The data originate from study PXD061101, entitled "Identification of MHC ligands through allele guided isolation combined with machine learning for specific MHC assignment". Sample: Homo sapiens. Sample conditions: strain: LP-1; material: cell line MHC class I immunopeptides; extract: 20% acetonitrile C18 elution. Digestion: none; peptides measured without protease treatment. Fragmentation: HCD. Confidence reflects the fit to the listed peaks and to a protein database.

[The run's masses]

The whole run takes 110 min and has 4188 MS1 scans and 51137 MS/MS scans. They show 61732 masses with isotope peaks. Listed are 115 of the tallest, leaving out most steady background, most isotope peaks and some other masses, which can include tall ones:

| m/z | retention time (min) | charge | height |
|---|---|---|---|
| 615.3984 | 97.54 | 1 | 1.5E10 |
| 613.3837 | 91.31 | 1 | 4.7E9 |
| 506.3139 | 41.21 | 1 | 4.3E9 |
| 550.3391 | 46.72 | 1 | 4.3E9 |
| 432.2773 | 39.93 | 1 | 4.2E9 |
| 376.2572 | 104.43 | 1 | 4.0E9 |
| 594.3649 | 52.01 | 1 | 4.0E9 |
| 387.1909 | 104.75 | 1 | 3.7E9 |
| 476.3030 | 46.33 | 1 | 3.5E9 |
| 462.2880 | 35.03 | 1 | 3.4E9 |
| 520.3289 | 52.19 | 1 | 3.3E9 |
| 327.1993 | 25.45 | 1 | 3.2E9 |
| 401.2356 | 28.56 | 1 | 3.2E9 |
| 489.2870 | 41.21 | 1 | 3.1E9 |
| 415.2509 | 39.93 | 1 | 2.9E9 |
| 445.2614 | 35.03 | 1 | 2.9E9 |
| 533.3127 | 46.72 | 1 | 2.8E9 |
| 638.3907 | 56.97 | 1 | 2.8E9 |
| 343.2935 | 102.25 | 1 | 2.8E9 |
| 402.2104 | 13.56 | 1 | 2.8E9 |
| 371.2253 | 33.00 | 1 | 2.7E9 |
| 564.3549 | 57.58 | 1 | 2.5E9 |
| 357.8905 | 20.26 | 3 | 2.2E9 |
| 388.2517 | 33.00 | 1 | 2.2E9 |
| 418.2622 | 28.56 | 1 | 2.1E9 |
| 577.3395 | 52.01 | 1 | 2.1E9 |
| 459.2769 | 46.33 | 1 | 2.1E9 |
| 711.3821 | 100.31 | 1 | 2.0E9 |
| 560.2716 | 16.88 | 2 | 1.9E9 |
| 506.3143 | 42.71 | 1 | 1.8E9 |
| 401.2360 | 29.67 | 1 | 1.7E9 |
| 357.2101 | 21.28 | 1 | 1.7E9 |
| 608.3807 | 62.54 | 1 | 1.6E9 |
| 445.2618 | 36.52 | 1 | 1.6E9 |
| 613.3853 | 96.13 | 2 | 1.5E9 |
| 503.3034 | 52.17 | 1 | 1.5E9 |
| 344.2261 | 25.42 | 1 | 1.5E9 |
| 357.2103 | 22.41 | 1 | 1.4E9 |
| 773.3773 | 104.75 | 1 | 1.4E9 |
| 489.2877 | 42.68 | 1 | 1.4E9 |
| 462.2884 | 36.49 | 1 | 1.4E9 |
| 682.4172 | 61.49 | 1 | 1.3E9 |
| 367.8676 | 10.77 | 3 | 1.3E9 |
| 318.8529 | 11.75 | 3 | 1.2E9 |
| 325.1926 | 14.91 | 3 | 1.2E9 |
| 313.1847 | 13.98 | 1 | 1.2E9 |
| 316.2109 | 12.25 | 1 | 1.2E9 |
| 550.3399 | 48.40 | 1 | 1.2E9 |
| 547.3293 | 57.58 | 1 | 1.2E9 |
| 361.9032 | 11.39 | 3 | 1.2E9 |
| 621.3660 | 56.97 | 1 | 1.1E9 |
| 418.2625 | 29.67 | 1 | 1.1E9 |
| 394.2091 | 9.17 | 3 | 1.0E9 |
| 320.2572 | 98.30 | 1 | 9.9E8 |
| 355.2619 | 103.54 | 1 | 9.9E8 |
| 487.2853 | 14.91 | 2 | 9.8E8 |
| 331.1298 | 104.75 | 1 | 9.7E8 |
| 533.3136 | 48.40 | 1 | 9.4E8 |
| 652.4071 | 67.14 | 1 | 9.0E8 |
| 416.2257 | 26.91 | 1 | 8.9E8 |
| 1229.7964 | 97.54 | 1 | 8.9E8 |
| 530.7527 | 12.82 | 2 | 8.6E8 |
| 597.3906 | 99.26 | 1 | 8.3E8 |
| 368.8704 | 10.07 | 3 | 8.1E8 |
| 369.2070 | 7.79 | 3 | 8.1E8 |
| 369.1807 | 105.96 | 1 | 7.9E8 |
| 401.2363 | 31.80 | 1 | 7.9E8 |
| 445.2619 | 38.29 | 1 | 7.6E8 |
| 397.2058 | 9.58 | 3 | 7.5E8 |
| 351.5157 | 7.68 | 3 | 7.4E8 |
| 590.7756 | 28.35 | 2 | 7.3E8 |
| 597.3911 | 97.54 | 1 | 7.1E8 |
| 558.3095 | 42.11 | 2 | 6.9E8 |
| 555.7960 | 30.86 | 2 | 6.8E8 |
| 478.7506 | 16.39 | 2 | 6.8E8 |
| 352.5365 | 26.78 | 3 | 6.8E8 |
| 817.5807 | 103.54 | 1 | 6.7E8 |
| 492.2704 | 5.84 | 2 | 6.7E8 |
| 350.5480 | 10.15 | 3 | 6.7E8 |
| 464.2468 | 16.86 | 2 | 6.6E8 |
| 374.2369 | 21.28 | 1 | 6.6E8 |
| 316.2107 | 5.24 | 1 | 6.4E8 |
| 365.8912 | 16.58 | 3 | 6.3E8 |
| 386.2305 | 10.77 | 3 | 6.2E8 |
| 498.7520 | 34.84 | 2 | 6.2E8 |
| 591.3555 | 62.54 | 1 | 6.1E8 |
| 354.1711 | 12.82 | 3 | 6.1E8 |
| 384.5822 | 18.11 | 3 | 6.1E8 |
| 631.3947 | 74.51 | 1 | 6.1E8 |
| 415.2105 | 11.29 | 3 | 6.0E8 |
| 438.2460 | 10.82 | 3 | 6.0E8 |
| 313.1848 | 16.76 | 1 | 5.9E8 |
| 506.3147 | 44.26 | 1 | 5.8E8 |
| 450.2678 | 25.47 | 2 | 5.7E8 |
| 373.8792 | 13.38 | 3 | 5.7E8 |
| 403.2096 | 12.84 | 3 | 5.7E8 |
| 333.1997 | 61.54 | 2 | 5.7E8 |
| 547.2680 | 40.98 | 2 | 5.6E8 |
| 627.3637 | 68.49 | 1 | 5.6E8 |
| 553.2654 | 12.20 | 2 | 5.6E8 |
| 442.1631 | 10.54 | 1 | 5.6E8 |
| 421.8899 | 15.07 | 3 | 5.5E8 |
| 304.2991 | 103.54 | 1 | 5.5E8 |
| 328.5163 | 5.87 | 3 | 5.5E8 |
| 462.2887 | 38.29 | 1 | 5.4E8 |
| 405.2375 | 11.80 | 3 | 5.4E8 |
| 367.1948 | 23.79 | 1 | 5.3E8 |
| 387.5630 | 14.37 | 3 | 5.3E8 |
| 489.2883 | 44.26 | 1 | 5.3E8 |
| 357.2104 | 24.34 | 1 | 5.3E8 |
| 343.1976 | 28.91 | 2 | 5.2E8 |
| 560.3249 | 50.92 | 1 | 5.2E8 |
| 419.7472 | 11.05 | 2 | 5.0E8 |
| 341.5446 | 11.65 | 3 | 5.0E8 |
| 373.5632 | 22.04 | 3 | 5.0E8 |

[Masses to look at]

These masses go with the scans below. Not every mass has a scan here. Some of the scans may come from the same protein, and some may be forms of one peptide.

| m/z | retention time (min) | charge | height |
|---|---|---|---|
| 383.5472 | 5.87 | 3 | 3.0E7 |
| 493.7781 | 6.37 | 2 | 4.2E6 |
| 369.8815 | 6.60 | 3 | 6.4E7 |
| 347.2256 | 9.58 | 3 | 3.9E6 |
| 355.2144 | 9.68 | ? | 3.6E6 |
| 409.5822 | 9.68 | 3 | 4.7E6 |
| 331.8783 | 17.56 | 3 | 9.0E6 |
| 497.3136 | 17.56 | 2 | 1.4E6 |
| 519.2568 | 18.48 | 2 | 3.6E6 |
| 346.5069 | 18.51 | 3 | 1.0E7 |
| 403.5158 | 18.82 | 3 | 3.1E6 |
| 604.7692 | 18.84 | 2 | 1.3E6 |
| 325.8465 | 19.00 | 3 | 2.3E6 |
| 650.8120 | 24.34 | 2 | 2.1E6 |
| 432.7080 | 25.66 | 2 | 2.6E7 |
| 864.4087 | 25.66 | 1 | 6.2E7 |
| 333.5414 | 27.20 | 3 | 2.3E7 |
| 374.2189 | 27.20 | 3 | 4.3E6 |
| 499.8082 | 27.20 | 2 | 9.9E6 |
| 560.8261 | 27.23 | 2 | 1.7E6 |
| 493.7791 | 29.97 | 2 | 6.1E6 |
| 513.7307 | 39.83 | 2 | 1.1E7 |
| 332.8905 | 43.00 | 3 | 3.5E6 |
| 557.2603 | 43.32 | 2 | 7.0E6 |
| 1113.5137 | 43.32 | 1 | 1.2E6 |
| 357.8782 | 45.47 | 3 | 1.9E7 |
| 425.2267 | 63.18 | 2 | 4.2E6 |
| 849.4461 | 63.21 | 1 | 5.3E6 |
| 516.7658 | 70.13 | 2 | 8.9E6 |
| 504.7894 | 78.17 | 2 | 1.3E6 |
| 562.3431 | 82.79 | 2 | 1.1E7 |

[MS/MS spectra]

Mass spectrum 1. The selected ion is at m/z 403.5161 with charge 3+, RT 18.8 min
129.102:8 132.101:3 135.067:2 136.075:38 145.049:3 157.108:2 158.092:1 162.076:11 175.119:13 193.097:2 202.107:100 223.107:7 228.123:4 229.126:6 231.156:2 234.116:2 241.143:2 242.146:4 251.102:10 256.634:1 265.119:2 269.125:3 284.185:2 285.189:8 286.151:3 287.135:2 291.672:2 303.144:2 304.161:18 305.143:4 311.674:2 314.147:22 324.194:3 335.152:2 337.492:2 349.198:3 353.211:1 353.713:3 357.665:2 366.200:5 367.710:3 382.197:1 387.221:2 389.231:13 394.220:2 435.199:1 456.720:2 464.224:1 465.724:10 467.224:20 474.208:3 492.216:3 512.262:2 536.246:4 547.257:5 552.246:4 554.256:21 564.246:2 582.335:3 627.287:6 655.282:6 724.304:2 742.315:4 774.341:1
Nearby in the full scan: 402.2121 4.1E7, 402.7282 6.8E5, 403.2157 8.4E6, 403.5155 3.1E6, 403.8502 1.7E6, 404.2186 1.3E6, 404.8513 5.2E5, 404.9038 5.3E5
Best candidate: DYRGYSYER (prob. 99%)
From: Chromodomain-helicase-DNA-binding protein 1-like (CHD1L, Q86WJ1)
Assigned peaks: 136.075 = Imm-Y | 554.256 = y4 | 467.224 = y3 | 304.161 = y2 | 175.119 = y1 | 465.724 = y7++ | 251.102 = a2 | 655.282 = b5 | 627.287 = a5 | 547.257 = y8++ | 742.315 = b6 | 536.246 = y4-H2O | 492.216 = b4 | 474.208 = b4-H2O | 286.151 = y2-H2O | 157.108 = y1-H2O | 456.720 = y7-H2O++ | 724.304 = b6-H2O | 234.116 = y3++ | 287.135 = y2-NH3 | 435.199 = b3 | 464.224 = a4 | 158.092 = y1-NH3 | 774.341 = y6

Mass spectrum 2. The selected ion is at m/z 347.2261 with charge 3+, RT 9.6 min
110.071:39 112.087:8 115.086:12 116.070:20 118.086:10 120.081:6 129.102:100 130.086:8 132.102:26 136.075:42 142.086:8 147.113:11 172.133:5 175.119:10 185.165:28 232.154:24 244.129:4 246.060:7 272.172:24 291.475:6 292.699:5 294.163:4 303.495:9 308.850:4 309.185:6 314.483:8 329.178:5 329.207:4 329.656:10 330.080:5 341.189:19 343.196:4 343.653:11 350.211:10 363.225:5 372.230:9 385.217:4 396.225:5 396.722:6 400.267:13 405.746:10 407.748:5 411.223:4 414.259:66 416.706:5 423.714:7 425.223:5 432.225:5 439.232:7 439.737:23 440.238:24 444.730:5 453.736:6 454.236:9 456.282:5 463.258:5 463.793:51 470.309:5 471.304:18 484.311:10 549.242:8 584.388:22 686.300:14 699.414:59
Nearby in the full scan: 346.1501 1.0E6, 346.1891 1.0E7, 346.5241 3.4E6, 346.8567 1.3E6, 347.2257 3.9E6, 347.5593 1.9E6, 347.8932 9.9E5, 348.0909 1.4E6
Best candidate: IVKDLAKPR (prob. 99%)
From: Prolyl 4-hydroxylase subunit alpha-1 (P4HA1, P13674)
Assigned peaks: 414.259 = y7++ | 699.414 = y6 | 463.793 = y8++ | 185.165 = a2 | 272.172 = y2 | 584.388 = y5 | 471.304 = y4 | 400.267 = y3 | 405.746 = y7-NH3++ | 175.119 = y1 | 350.211 = y6++ | 112.087 = Imm-R-NH3 | 456.282 = b4 | 292.699 = y5++ | 343.196 = int VKD

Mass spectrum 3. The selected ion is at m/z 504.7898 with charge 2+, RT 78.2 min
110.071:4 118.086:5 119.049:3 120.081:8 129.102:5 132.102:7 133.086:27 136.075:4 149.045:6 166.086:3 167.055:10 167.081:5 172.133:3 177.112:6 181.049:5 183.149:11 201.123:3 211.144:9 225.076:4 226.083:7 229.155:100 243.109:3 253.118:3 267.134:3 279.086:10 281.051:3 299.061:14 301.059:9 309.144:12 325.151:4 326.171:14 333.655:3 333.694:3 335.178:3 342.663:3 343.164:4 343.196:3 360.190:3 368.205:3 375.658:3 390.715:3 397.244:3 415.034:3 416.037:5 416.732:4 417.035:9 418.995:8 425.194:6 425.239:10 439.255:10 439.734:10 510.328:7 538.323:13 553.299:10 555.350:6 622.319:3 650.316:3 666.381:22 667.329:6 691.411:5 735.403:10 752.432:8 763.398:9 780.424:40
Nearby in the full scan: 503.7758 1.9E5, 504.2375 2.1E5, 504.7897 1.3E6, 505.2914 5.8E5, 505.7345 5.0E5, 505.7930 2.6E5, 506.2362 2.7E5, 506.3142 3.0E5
Best candidate: LDPVLQNPL (prob. 99%)
From: Zinc finger protein basonuclin-2 (BNC2, Q6ZN30)
Assigned peaks: 229.155 = y2 | 780.424 = b7 | 666.381 = b6 | 326.171 = b3 | 538.323 = b5 | 425.239 = b4 | 763.398 = b7-NH3 | 211.144 = y2-H2O | 752.432 = a7 | 132.102 = y1 | 510.328 = a5 | 397.244 = a4 | 201.123 = a2 | 343.196 = y3 | 243.109 = int QN

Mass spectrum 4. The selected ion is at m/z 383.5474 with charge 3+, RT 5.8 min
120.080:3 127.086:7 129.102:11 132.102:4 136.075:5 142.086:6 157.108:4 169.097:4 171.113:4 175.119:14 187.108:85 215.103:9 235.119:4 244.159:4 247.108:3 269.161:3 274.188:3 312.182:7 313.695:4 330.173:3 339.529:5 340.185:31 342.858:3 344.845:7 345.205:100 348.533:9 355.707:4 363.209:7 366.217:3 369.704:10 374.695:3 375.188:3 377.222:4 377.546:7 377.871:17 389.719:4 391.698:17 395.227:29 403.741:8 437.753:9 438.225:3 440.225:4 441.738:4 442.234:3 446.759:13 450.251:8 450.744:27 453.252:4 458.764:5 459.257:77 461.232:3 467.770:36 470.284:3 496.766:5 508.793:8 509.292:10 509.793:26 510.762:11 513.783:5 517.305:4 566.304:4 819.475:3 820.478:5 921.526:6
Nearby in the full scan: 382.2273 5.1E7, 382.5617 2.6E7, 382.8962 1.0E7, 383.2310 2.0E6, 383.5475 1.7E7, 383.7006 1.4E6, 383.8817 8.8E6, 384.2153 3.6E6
Best candidate: DVQYRGRVR (prob. 99%)
From: Signal recognition particle 19 kDa protein (SRP19, P09132)
Assigned peaks: 345.205 = y8+++ | 187.108 = a2 | 459.257 = y7-NH3++ | 467.770 = y7++ | 395.227 = y6-NH3++ | 377.871 = parent-NH3+++ | 175.119 = y1 | 215.103 = b2 | 403.741 = y6++ | 508.793 = y8-NH3++ | 377.546 = parent-H2O+++ | 312.182 = y7+++ | 136.075 = Imm-Y | 244.159 = y4++ | 517.305 = y8++ | 157.108 = y1-H2O | 313.695 = y5-NH3++ | 438.225 = b7++ | 470.284 = y4-NH3 | 274.188 = y2

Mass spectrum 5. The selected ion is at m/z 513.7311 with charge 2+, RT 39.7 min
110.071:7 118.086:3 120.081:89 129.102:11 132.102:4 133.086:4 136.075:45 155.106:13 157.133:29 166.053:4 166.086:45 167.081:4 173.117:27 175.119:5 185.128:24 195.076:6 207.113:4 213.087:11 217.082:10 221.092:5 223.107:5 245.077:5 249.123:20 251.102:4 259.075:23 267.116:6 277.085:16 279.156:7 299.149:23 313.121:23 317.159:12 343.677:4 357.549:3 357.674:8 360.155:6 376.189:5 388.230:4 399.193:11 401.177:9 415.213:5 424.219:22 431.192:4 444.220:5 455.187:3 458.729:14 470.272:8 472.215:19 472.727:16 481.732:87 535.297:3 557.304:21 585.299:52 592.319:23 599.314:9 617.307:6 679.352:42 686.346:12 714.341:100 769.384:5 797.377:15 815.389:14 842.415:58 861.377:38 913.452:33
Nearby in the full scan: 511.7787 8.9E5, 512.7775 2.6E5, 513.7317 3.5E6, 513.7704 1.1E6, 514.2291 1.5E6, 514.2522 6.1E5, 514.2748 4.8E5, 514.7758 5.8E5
Best candidate: DERAIEM(ox)F (prob. 99%)
From: Bystin (BYSL, Q13895)
Assigned peaks: 714.341 = b6 | 120.081 = Imm-F | 481.732 = parent-CH4SO++ | 585.299 = b5 | 166.086 = y1 | 861.377 = b7 | 313.121 = y2 | 557.304 = a5 | 249.123 = y2-CH4SO | 472.215 = b4 | 797.377 = b7-CH4SO | 686.346 = a6 | 217.082 = a2 | 401.177 = b3 | 470.272 = int ERAI | 357.674 = b6++ | 245.077 = b2 | 444.220 = a4 | 431.192 = b7++ | 455.187 = b4-NH3

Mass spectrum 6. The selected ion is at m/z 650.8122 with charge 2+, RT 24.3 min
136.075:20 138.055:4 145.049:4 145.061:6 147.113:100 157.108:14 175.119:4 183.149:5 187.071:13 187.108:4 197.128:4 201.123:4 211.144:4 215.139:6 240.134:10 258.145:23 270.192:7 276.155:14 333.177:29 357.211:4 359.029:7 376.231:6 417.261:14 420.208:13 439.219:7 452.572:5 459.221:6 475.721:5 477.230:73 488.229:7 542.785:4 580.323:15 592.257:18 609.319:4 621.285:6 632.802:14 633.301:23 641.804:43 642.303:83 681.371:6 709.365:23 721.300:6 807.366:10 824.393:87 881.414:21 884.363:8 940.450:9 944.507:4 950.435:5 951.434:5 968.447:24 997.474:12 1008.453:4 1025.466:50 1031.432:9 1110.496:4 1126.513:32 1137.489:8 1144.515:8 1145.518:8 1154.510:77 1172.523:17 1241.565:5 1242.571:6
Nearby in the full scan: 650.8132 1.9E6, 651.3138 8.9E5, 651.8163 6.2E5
Best candidate: RLFYEDGSGEK (prob. 99%)
From: Plexin-B2 (PLXNB2, O15031)
Assigned peaks: 147.113 = y1 | 824.393 = b6 | 642.303 = parent-NH3++ | 1154.510 = b10 | 477.230 = y5 | 1025.466 = b9 | 641.804 = parent-H2O++ | 1126.513 = y10-H2O | 333.177 = y3 | 968.447 = b8 | 709.365 = b5 | 258.145 = y2-H2O | 881.414 = b7 | 136.075 = Imm-Y | 592.257 = y6 | 580.323 = b4 | 417.261 = b3 | 276.155 = y2 | 187.071 = int GE | 420.208 = y4 | 997.474 = a9 | 807.366 = b6-NH3 | 1031.432 = y9 | 940.450 = a8 | 1145.518 = y10 13C | 884.363 = y8 | 1137.489 = b10-NH3 | 1144.515 = y10 | 270.192 = b2 | 721.300 = y7 | 459.221 = y5-H2O | 145.061 = int GS | 681.371 = a5 | 475.721 = b8-H2O++ | 951.434 = b8-H2O 13C | 950.435 = b8-H2O

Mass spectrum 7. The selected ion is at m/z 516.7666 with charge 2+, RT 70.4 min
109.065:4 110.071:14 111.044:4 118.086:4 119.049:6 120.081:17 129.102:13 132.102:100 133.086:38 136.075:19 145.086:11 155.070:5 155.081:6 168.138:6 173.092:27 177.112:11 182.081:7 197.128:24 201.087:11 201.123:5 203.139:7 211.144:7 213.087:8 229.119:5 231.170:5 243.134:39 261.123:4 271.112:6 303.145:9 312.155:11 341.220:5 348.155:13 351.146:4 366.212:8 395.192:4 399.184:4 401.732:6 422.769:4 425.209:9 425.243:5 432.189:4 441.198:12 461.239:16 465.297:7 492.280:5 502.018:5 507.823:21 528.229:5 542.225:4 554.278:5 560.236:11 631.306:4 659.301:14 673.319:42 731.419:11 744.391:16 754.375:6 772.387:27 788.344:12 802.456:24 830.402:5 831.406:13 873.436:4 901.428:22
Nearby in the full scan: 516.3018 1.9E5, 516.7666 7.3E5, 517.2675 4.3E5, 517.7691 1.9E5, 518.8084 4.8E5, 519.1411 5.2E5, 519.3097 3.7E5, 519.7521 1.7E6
Best candidate: unknown

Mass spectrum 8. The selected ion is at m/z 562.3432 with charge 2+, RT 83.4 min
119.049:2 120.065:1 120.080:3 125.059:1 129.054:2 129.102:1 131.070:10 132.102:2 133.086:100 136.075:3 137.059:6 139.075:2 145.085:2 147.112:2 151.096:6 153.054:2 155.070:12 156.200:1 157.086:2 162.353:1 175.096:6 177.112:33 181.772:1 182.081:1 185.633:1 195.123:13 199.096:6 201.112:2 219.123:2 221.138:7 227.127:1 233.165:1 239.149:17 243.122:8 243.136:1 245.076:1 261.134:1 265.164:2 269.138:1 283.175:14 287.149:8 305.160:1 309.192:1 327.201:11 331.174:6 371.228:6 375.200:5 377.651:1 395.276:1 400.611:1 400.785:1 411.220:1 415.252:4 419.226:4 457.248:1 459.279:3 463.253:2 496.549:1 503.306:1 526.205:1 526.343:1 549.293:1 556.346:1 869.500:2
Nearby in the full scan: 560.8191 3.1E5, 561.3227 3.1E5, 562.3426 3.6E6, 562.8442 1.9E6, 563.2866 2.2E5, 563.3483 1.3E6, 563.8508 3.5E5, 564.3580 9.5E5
Best candidate: not identified

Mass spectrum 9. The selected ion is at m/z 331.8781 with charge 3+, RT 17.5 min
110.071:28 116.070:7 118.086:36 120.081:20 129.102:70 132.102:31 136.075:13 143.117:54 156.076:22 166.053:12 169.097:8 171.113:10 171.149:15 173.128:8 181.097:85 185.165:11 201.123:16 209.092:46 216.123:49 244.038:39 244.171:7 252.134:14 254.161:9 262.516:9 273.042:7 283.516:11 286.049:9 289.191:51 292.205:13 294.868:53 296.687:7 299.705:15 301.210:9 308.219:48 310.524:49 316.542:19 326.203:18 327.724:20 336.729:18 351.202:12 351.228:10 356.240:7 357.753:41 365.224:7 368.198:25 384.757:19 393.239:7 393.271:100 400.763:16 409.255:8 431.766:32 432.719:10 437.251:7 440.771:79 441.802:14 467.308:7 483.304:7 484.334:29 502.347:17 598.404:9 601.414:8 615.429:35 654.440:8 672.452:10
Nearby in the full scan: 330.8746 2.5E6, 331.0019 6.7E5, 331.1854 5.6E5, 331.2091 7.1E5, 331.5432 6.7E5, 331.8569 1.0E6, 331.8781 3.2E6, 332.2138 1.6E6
Best candidate: (pyro)-QPAVKRAKL (prob. 99%)
From: General transcription factor IIH subunit 1 (GTF2H1, P32780)
Assigned peaks: 393.271 = y7++ | 181.097 = a2 | 294.868 = y8+++ | 308.219 = y5++ | 209.092 = b2 | 357.753 = y6++ | 615.429 = y5 | 431.766 = b8++ | 132.102 = y1 | 484.334 = int KRAK | 384.757 = y7-NH3++ | 326.203 = parent-NH3+++ | 299.705 = y5-NH3++ | 441.802 = y8++ | 252.134 = a3 | 262.516 = y7+++ | 598.404 = y5-NH3 | 244.171 = y4++ | 356.240 = int KRA

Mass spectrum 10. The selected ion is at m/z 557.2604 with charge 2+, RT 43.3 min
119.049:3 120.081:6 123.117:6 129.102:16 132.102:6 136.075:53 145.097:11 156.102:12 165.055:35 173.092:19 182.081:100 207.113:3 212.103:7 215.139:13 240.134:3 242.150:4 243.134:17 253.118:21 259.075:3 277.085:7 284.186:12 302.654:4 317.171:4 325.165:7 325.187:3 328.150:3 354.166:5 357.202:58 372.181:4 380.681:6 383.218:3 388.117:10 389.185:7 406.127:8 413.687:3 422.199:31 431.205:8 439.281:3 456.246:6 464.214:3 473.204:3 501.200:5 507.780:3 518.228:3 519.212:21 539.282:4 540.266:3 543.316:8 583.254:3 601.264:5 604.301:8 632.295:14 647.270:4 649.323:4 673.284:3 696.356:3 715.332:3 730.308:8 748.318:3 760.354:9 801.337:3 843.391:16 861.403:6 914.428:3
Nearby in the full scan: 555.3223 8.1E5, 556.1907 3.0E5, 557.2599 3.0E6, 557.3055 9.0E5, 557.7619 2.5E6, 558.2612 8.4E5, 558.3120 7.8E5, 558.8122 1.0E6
Best candidate: IEEM(ox)LQTAY (prob. 99%)
From: General transcription factor IIH subunit 1 (GTF2H1, P32780)
Assigned peaks: 182.081 = y1 | 136.075 = Imm-Y | 253.118 = y2 | 519.212 = b4 | 173.092 = int TA | 243.134 = b2 | 843.391 = b7-H2O | 632.295 = b5 | 215.139 = a2 | 145.097 = int TA-CO | 388.117 = int EEM(ox)-H2O | 760.354 = b6 | 406.127 = int EEM(ox) | 604.301 = a5 | 277.085 = int EM(ox) | 389.185 = int M(ox)LQ | 861.403 = b7 | 501.200 = b4-H2O | 354.166 = y3 | 242.150 = int LQ | 518.228 = int EM(ox)LQ | 259.075 = int EM(ox)-H2O | 464.214 = y4-H2O | 914.428 = b8-H2O | 696.356 = b6-CH4SO

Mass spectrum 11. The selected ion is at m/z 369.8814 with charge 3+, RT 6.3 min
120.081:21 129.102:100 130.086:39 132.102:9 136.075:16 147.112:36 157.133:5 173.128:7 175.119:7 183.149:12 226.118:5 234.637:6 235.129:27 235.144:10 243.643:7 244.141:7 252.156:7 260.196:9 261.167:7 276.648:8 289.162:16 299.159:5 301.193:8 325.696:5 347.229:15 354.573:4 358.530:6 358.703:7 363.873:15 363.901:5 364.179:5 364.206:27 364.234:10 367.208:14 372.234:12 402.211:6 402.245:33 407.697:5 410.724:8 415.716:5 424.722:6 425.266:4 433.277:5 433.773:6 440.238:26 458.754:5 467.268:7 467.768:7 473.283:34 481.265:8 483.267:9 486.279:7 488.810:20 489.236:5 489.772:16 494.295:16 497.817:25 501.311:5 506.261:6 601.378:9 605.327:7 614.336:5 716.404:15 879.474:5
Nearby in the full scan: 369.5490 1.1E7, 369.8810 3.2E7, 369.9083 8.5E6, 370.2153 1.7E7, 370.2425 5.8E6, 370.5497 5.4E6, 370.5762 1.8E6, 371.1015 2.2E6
Best candidate: RSKNQFSLK (prob. 99%)
From: Immunoglobulin heavy variable 4-30-2 (IGHV4-30-2, A0A087WSY4)
Assigned peaks: 129.102 = y1-H2O | 130.086 = y1-NH3 | 147.112 = y1 | 364.206 = parent-NH3+++ | 235.129 = b4-NH3++ | 120.081 = Imm-F | 494.295 = y4 | 363.873 = parent-H2O+++ | 347.229 = y3 | 372.234 = b3 | 260.196 = y2 | 481.265 = b8++ | 605.327 = y5-NH3 | 243.643 = b4++ | 244.141 = b2 | 486.279 = b4 | 424.722 = b7++ | 234.637 = b4-H2O++ | 614.336 = b5 | 299.159 = b5-NH3++ | 415.716 = b7-H2O++
Likely co-fragmented peptide: KVYDKAINR, 3+, precursor 369.55. Ions: 175.119 = y1 | 289.162 = y2 | 402.245 = y3 | 473.283 = y4 | 506.261 = b4 | 601.378 = y5 | 716.404 = y6

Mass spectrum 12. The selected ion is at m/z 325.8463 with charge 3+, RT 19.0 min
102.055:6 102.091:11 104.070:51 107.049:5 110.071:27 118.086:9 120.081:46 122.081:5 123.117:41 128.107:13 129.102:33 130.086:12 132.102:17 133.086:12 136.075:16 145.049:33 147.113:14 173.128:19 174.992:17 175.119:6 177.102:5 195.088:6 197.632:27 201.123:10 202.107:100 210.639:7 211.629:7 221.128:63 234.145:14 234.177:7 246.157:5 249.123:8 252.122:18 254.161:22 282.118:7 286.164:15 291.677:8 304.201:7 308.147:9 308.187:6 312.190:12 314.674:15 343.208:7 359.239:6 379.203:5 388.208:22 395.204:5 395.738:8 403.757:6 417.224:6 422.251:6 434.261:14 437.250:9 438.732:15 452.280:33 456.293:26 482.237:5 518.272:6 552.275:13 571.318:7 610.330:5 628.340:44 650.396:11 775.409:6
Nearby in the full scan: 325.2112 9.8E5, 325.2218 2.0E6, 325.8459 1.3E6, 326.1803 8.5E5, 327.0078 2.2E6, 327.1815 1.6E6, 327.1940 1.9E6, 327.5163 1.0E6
Best candidate: VTFGHSLSK (prob. 99%)
From: Lymphocyte antigen 6E (LY6E, Q16553)
Assigned peaks: 120.081 = Imm-F | 628.340 = y6 | 129.102 = y1-H2O | 110.071 = Imm-H | 388.208 = y7++ | 173.128 = a2 | 314.674 = y6++ | 286.164 = y5++ | 438.732 = y8++ | 147.113 = y1 | 234.145 = y2 | 434.261 = y4 | 130.086 = y1-NH3 | 201.123 = b2 | 571.318 = y5 | 282.118 = int GHS | 775.409 = y7 | 610.330 = y6-H2O | 379.203 = y7-H2O++ | 395.204 = int GHSL

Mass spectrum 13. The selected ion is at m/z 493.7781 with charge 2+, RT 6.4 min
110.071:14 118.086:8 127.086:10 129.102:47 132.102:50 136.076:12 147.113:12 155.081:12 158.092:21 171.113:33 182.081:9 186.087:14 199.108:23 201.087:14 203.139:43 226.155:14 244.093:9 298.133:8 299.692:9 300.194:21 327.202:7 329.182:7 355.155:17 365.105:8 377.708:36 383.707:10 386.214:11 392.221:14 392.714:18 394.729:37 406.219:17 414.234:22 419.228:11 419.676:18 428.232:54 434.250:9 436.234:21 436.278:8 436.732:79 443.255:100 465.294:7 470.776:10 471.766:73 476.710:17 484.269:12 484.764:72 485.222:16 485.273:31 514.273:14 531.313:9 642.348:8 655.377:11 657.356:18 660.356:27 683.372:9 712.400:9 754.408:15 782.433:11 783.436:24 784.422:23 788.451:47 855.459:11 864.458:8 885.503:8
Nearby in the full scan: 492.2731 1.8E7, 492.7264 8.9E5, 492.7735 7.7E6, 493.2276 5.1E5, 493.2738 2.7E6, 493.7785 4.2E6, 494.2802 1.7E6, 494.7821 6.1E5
Best candidate: TPKEKAEAL (prob. 99%)
From: Proliferation marker protein Ki-67 (MKI67, P46013)
Assigned peaks: 443.255 = y8++ | 428.232 = b8++ | 132.102 = y1 | 788.451 = y7 | 203.139 = y2 | 394.729 = y7++ | 171.113 = a2 | 660.356 = y6 | 784.422 = b7 | 199.108 = b2 | 392.714 = b7++ | 201.087 = int AE | 226.155 = int PK | 855.459 = b8 | 419.228 = b8-H2O++ | 655.377 = b6 | 386.214 = y7-NH3++ | 383.707 = b7-H2O++ | 683.372 = int PKEKAE | 434.250 = y8-H2O++ | 531.313 = y5 | 885.503 = y8 | 642.348 = y6-H2O | 327.202 = b3 | 329.182 = int EKA

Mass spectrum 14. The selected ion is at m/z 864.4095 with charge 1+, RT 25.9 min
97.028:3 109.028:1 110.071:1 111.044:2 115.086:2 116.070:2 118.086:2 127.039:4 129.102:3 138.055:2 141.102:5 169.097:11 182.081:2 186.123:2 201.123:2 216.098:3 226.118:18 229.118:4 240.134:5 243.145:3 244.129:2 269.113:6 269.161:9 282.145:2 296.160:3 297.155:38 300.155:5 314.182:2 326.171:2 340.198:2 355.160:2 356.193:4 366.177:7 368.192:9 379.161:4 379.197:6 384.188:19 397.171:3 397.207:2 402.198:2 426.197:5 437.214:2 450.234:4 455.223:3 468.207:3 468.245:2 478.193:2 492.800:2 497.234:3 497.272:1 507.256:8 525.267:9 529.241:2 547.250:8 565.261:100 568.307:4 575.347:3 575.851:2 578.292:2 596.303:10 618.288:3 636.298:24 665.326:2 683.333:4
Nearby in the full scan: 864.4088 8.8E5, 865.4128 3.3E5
Best candidate: EVAPAGASY (prob. 99%)
From: Ribosome biogenesis protein NOP53 (NOP53, Q9NZM5)
Assigned peaks: 565.261 = y6 | 297.155 = int APAG | 636.298 = y7 | 384.188 = int PAGAS | 226.118 = int PAG | 169.097 = int AP | 596.303 = b7 | 525.267 = b6 | 547.250 = y6-H2O | 507.256 = b6-H2O | 379.197 = b4-H2O | 269.113 = y2 | 240.134 = int APA | 300.155 = b3 | 141.102 = int AP-CO | 450.234 = b5-H2O | 568.307 = a7 | 229.118 = b2 | 379.161 = y4-H2O | 683.333 = b8 | 397.171 = y4 | 216.098 = int GAS | 468.207 = y5 | 618.288 = y7-H2O | 468.245 = b5 | 578.292 = b7-H2O | 201.123 = a2 | 397.207 = b4 | 665.326 = b8-H2O | 182.081 = y1 | 497.272 = a6

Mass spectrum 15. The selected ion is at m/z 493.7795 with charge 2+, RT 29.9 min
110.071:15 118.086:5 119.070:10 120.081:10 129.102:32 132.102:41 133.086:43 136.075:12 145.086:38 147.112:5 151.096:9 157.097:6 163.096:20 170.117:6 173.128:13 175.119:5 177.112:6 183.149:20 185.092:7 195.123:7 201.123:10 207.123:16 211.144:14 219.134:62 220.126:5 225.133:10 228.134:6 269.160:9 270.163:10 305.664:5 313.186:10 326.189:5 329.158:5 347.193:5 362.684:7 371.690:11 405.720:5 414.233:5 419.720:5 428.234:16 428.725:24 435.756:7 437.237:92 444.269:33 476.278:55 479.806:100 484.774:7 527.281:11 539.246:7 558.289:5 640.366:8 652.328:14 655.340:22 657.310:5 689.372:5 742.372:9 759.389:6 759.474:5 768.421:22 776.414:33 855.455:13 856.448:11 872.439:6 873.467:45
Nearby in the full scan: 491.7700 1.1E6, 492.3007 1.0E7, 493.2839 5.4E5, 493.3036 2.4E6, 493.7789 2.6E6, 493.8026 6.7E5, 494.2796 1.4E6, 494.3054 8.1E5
Best candidate: LPSKDVQSL (prob. 99%)
From: Sorting nexin-25 (SNX25, Q9H3E2)
Assigned peaks: 437.237 = y8++ | 219.134 = y2 | 873.467 = y8 | 132.102 = y1 | 776.414 = y7 | 428.725 = y8-NH3++ | 768.421 = b7 | 655.340 = int PSKDVQ | 183.149 = a2 | 428.234 = b8++ | 211.144 = b2 | 855.455 = b8 | 856.448 = y8-NH3 | 527.281 = int PSKDV | 201.123 = y2-H2O | 313.186 = int PSK | 640.366 = b6 | 484.774 = parent-H2O++ | 185.092 = int PS | 228.134 = int VQ | 759.389 = y7-NH3 | 157.097 = int PS-CO | 419.720 = b8-NH3++ | 347.193 = y3

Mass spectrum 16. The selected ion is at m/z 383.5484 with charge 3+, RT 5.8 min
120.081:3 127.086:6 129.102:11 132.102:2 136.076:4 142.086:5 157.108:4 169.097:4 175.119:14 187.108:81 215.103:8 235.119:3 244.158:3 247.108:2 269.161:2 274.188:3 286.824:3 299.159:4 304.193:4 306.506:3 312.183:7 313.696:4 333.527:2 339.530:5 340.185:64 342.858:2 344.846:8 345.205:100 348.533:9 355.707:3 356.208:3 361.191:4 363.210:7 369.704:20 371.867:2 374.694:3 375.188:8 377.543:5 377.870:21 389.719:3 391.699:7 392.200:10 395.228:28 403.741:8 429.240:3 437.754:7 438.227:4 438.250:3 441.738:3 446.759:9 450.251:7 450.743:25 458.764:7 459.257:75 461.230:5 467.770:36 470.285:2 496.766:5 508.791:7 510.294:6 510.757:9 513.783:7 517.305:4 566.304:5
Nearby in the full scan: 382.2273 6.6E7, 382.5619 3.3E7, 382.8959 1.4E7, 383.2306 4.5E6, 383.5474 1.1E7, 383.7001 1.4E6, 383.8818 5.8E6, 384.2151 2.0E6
The same precursor as scan 4 and at about the same time. The peaks in common include that scan's y1, y2, y4++, y6++, y7++, y7+++, y8++ and y8+++.
Best candidate: DVQYRGRVR (prob. 99%)
From: Signal recognition particle 19 kDa protein (SRP19, P09132)
Assigned peaks: 345.205 = y8+++ | 187.108 = a2 | 459.257 = y7-NH3++ | 467.770 = y7++ | 395.228 = y6-NH3++ | 377.870 = parent-NH3+++ | 175.119 = y1 | 403.741 = y6++ | 215.103 = b2 | 312.183 = y7+++ | 508.791 = y8-NH3++ | 377.543 = parent-H2O+++ | 136.076 = Imm-Y | 438.227 = b7++ | 313.696 = y5-NH3++ | 517.305 = y8++ | 157.108 = y1-H2O | 244.158 = y4++ | 274.188 = y2 | 470.285 = y4-NH3

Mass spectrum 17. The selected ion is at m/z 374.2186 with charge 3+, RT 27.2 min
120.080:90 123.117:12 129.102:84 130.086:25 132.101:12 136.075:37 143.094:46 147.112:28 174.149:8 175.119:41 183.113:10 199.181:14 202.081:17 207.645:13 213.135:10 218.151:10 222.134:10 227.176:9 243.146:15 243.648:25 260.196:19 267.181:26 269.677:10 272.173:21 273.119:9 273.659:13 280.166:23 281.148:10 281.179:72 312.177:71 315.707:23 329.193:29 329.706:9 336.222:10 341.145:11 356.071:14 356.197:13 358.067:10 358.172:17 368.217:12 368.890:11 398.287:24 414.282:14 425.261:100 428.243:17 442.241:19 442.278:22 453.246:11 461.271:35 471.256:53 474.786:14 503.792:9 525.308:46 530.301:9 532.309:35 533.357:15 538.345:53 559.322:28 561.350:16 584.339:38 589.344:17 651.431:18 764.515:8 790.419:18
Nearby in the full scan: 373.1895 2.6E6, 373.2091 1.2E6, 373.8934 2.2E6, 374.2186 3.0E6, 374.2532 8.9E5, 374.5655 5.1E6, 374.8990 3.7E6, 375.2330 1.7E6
Best candidate: ATRIFASNLK (prob. 99%)
From: Bystin (BYSL, Q13895)
Assigned peaks: 120.080 = Imm-F | 129.102 = y1-H2O | 525.308 = y9++ | 461.271 = y4 | 532.309 = y5 | 329.193 = b3 | 147.112 = y1 | 130.086 = y1-NH3 | 442.278 = b4 | 260.196 = y2 | 589.344 = b5 | 561.350 = a5 | 474.786 = y8++ | 414.282 = a4 | 368.217 = parent-H2O+++ | 222.134 = y4-H2O++ | 273.119 = int ASN

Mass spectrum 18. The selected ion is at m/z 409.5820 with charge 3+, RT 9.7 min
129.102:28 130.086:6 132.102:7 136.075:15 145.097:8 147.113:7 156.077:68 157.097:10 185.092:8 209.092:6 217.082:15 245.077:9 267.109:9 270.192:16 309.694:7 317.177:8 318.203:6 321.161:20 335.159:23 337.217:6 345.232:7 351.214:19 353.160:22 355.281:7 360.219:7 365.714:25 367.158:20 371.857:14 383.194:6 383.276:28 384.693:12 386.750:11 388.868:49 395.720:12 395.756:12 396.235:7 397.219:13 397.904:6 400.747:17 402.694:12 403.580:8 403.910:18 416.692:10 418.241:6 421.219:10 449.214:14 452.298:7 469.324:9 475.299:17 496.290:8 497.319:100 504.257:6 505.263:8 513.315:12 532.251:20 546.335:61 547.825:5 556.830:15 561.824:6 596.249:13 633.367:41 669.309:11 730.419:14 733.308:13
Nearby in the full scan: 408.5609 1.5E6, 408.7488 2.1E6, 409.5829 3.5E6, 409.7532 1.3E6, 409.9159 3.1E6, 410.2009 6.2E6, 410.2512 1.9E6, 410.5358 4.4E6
Best candidate: RLLNPSATRAK (prob. 98%)
From: Ribosome biogenesis protein NOP53 (NOP53, Q9NZM5)
Assigned peaks: 497.319 = b4 | 546.335 = y5 | 633.367 = y6 | 129.102 = y1-H2O | 383.276 = b3 | 365.714 = y7++ | 403.910 = parent-NH3+++ | 475.299 = y4 | 270.192 = b2 | 730.419 = y7 | 469.324 = a4 | 496.290 = b9-H2O++ | 403.580 = parent-H2O+++ | 355.281 = a3 | 147.113 = y1 | 418.241 = b8-H2O++ | 130.086 = y1-NH3

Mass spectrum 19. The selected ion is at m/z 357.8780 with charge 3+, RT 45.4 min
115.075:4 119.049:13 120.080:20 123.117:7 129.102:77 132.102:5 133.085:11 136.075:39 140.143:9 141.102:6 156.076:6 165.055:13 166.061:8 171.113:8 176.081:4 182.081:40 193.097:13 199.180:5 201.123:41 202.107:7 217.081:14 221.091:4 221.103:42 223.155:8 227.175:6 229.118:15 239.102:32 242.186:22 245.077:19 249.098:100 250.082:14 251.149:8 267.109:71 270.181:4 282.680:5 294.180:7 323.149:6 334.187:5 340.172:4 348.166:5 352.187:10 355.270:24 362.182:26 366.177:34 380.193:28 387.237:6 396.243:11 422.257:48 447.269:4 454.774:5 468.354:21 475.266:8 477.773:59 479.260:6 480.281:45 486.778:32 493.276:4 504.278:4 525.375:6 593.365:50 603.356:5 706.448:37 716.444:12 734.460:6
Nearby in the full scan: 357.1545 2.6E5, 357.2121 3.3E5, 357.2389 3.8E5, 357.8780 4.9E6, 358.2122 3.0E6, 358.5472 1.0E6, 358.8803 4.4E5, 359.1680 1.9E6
Best candidate: VEHILKIGY (prob. 99%)
From: Cytosolic 5'-nucleotidase 3A (NT5C3A, Q9H0P0)
Assigned peaks: 249.098 = int EH-H2O | 267.109 = int EH | 477.773 = y8-H2O++ | 593.365 = y5 | 422.257 = y7++ | 480.281 = y4 | 201.123 = a2 | 182.081 = y1 | 136.075 = Imm-Y | 706.448 = y6 | 366.177 = b3 | 486.778 = y8++ | 239.102 = y2 | 380.193 = int EHI | 362.182 = int EHI-H2O | 355.270 = int ILK | 242.186 = int LK | 468.354 = int ILKI | 229.118 = b2 | 352.187 = y3 | 251.149 = int HI | 223.155 = int HI-CO | 171.113 = int IG | 479.260 = b4 | 227.175 = int IL | 348.166 = b3-H2O | 199.180 = int IL-CO | 493.276 = int EHIL | 221.091 = y2-H2O

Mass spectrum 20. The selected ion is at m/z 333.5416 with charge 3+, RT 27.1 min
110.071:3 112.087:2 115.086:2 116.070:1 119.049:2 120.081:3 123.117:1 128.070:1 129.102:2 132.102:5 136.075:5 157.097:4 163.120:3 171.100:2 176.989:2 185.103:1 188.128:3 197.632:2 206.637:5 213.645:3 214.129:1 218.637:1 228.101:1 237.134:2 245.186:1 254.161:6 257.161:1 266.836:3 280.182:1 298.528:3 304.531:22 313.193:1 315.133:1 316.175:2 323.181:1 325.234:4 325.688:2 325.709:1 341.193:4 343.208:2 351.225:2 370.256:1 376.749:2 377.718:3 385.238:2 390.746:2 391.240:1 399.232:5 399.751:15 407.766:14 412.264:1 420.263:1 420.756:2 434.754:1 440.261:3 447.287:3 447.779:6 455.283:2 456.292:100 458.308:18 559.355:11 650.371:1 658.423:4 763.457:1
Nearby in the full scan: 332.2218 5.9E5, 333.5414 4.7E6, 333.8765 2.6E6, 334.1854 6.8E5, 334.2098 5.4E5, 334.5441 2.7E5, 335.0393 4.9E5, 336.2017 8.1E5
Best candidate: SPRVTGRLL (prob. 99%)
From: Glutamate-rich WD repeat-containing protein 1 (GRWD1, Q9BQ67)
Assigned peaks: 456.292 = y8++ | 304.531 = y8+++ | 458.308 = y4 | 407.766 = y7++ | 559.355 = y5 | 254.161 = int PR | 447.779 = y8-NH3++ | 132.102 = y1 | 341.193 = b3 | 157.097 = a2 | 658.423 = y6 | 377.718 = b7++ | 447.287 = y8-H2O++ | 440.261 = b4 | 171.100 = b3++ | 112.087 = Imm-R-NH3 | 412.264 = a4 | 245.186 = y2 | 280.182 = y5++ | 323.181 = b3-H2O | 214.129 = int GR

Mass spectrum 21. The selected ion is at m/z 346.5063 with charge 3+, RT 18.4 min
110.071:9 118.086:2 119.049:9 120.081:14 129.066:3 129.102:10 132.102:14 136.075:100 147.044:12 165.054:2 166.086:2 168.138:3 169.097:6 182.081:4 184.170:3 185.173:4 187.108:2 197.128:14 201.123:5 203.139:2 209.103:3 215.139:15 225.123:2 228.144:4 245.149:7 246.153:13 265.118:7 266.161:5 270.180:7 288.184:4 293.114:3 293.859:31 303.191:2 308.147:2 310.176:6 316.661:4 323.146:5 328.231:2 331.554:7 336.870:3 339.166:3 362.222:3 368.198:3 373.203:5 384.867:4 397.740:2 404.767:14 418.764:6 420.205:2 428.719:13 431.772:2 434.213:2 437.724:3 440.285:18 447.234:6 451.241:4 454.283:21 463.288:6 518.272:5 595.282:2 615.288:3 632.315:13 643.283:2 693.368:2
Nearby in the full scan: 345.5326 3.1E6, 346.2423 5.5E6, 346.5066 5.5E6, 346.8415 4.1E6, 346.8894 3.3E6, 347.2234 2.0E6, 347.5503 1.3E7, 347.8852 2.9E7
Best candidate: YEINAHKY (prob. 99%)
From: tRNA N(3)-cytidine methyltransferase METTL2A (METTL2A, Q96IZ6) (or a close relative)
Assigned peaks: 136.075 = Imm-Y | 428.719 = b7++ | 632.315 = y5 | 110.071 = Imm-H | 265.118 = a2 | 447.234 = y3 | 310.176 = y2 | 373.203 = y6++ | 518.272 = y4 | 323.146 = int NAH | 316.661 = y5++ | 182.081 = y1 | 451.241 = int NAHK | 615.288 = y5-NH3 | 437.724 = y7++ | 293.114 = b2 | 308.147 = y5-NH3++ | 420.205 = b7-NH3++

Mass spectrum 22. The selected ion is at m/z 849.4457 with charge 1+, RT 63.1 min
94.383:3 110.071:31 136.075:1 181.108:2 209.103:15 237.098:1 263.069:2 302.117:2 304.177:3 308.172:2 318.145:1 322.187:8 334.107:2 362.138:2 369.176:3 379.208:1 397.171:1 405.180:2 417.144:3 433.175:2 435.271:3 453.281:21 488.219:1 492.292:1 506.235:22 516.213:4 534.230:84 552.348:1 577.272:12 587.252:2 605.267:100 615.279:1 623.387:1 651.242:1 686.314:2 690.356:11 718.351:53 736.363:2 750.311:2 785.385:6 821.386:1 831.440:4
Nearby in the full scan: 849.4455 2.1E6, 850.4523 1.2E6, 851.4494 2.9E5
Best candidate: (pyro)-QDAVHAIL (prob. 99%)
From: Uncharacterized protein C3orf38 (C3orf38, Q5JPI3)
Assigned peaks: 605.267 = b6 | 534.230 = b5 | 718.351 = b7 | 110.071 = Imm-H | 506.235 = a5 | 453.281 = y4 | 209.103 = int HA | 577.272 = a6 | 690.356 = a7 | 322.187 = int HAI | 831.440 = parent-H2O | 369.176 = a4 | 435.271 = y4-H2O | 308.172 = int AVH | 587.252 = b6-H2O | 181.108 = int HA-CO | 379.208 = int AVHA | 552.348 = y5 | 623.387 = y6 | 397.171 = b4

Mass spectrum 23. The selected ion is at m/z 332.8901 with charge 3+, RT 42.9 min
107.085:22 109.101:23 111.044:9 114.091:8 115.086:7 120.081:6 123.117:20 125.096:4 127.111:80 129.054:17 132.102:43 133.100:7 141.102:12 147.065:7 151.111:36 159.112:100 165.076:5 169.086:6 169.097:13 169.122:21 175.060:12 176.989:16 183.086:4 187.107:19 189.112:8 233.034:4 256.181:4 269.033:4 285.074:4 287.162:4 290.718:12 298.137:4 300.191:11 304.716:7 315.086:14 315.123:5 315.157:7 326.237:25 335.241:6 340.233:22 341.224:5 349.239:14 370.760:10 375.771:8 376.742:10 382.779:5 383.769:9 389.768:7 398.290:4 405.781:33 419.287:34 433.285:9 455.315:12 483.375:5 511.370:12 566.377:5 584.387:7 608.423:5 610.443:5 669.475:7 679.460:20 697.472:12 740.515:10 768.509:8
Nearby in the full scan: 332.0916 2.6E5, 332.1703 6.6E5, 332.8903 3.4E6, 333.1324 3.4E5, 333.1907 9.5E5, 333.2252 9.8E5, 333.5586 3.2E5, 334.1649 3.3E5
Best candidate: SVLLRAPKL (prob. 65%); SVIRKIPAL (prob. 25%)
The evidence is split between these peptides.
Assigned peaks (first sequence): 159.112 = a2 | 132.102 = y1 | 405.781 = y7++ | 187.107 = b2 | 349.239 = y6++ | 169.097 = b2-H2O | 697.472 = y6 | 455.315 = y8++ | 300.191 = b3 | 433.285 = b8++ | 114.091 = y1-H2O | 584.387 = y5

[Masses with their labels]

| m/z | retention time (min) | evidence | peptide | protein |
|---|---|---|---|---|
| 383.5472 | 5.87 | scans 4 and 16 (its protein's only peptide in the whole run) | DVQYRGRVR | SRP19 (rests on one peptide) |
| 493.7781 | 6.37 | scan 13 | TPKEKAEAL | MKI67 |
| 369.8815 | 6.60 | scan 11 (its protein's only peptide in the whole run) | RSKNQFSLK | IGHV4-30-2 (rests on one peptide) |
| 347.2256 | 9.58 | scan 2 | IVKDLAKPR | P4HA1 |
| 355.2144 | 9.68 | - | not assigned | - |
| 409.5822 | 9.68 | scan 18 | RLLNPSATRAK | NOP53 |
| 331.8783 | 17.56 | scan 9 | (pyro)-QPAVKRAKL | GTF2H1 |
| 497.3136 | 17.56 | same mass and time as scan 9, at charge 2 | (pyro)-QPAVKRAKL | GTF2H1 |
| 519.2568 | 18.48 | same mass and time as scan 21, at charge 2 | YEINAHKY | METTL2A (or a close relative) |
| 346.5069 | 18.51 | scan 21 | YEINAHKY | METTL2A (or a close relative) |
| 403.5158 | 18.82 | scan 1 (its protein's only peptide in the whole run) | DYRGYSYER | CHD1L (rests on one peptide) |
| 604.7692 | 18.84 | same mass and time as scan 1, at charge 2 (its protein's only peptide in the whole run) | DYRGYSYER | CHD1L (rests on one peptide) |
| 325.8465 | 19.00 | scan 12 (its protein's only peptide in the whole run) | VTFGHSLSK | LY6E (rests on one peptide) |
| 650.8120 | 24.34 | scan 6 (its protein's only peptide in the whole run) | RLFYEDGSGEK | PLXNB2 (rests on one peptide) |
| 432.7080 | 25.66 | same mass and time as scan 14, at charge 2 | EVAPAGASY | NOP53 |
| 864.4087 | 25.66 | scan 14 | EVAPAGASY | NOP53 |
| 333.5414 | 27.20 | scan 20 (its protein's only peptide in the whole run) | SPRVTGRLL | GRWD1 (rests on one peptide) |
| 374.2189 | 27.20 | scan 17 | ATRIFASNLK | BYSL |
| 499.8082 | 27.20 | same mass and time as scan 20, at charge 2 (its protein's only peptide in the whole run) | SPRVTGRLL | GRWD1 (rests on one peptide) |
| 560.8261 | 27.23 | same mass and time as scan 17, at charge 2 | ATRIFASNLK | BYSL |
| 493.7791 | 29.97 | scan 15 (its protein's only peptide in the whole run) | LPSKDVQSL | SNX25 (rests on one peptide) |
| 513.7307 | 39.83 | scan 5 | DERAIEM(ox)F | BYSL |
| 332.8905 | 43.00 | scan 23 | SVLLRAPKL (uncertain) | - |
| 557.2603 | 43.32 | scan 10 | IEEM(ox)LQTAY | GTF2H1 |
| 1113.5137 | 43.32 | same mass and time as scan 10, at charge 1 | IEEM(ox)LQTAY | GTF2H1 |
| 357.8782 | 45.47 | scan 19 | VEHILKIGY | NT5C3A |
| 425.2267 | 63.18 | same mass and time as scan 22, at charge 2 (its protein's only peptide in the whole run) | (pyro)-QDAVHAIL | C3orf38 (rests on one peptide) |
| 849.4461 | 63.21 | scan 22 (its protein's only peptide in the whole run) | (pyro)-QDAVHAIL | C3orf38 (rests on one peptide) |
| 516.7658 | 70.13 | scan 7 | not assigned | - |
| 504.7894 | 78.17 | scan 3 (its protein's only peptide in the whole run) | LDPVLQNPL | BNC2 (rests on one peptide) |
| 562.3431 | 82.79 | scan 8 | not assigned | - |

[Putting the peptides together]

- Scans 5 and 17: 2 peptides of Bystin (BYSL, Q13895). These scans cover residues 129-136 and 233-242 of its 437 residues.
- Scans 9 and 10: 2 peptides of General transcription factor IIH subunit 1 (GTF2H1, P32780). These scans cover residues 346-354 and 525-533 of its 548 residues.
- Scans 14 and 18: 2 peptides of Ribosome biogenesis protein NOP53 (NOP53, Q9NZM5). These scans cover residues 171-181 and 239-247 of its 478 residues.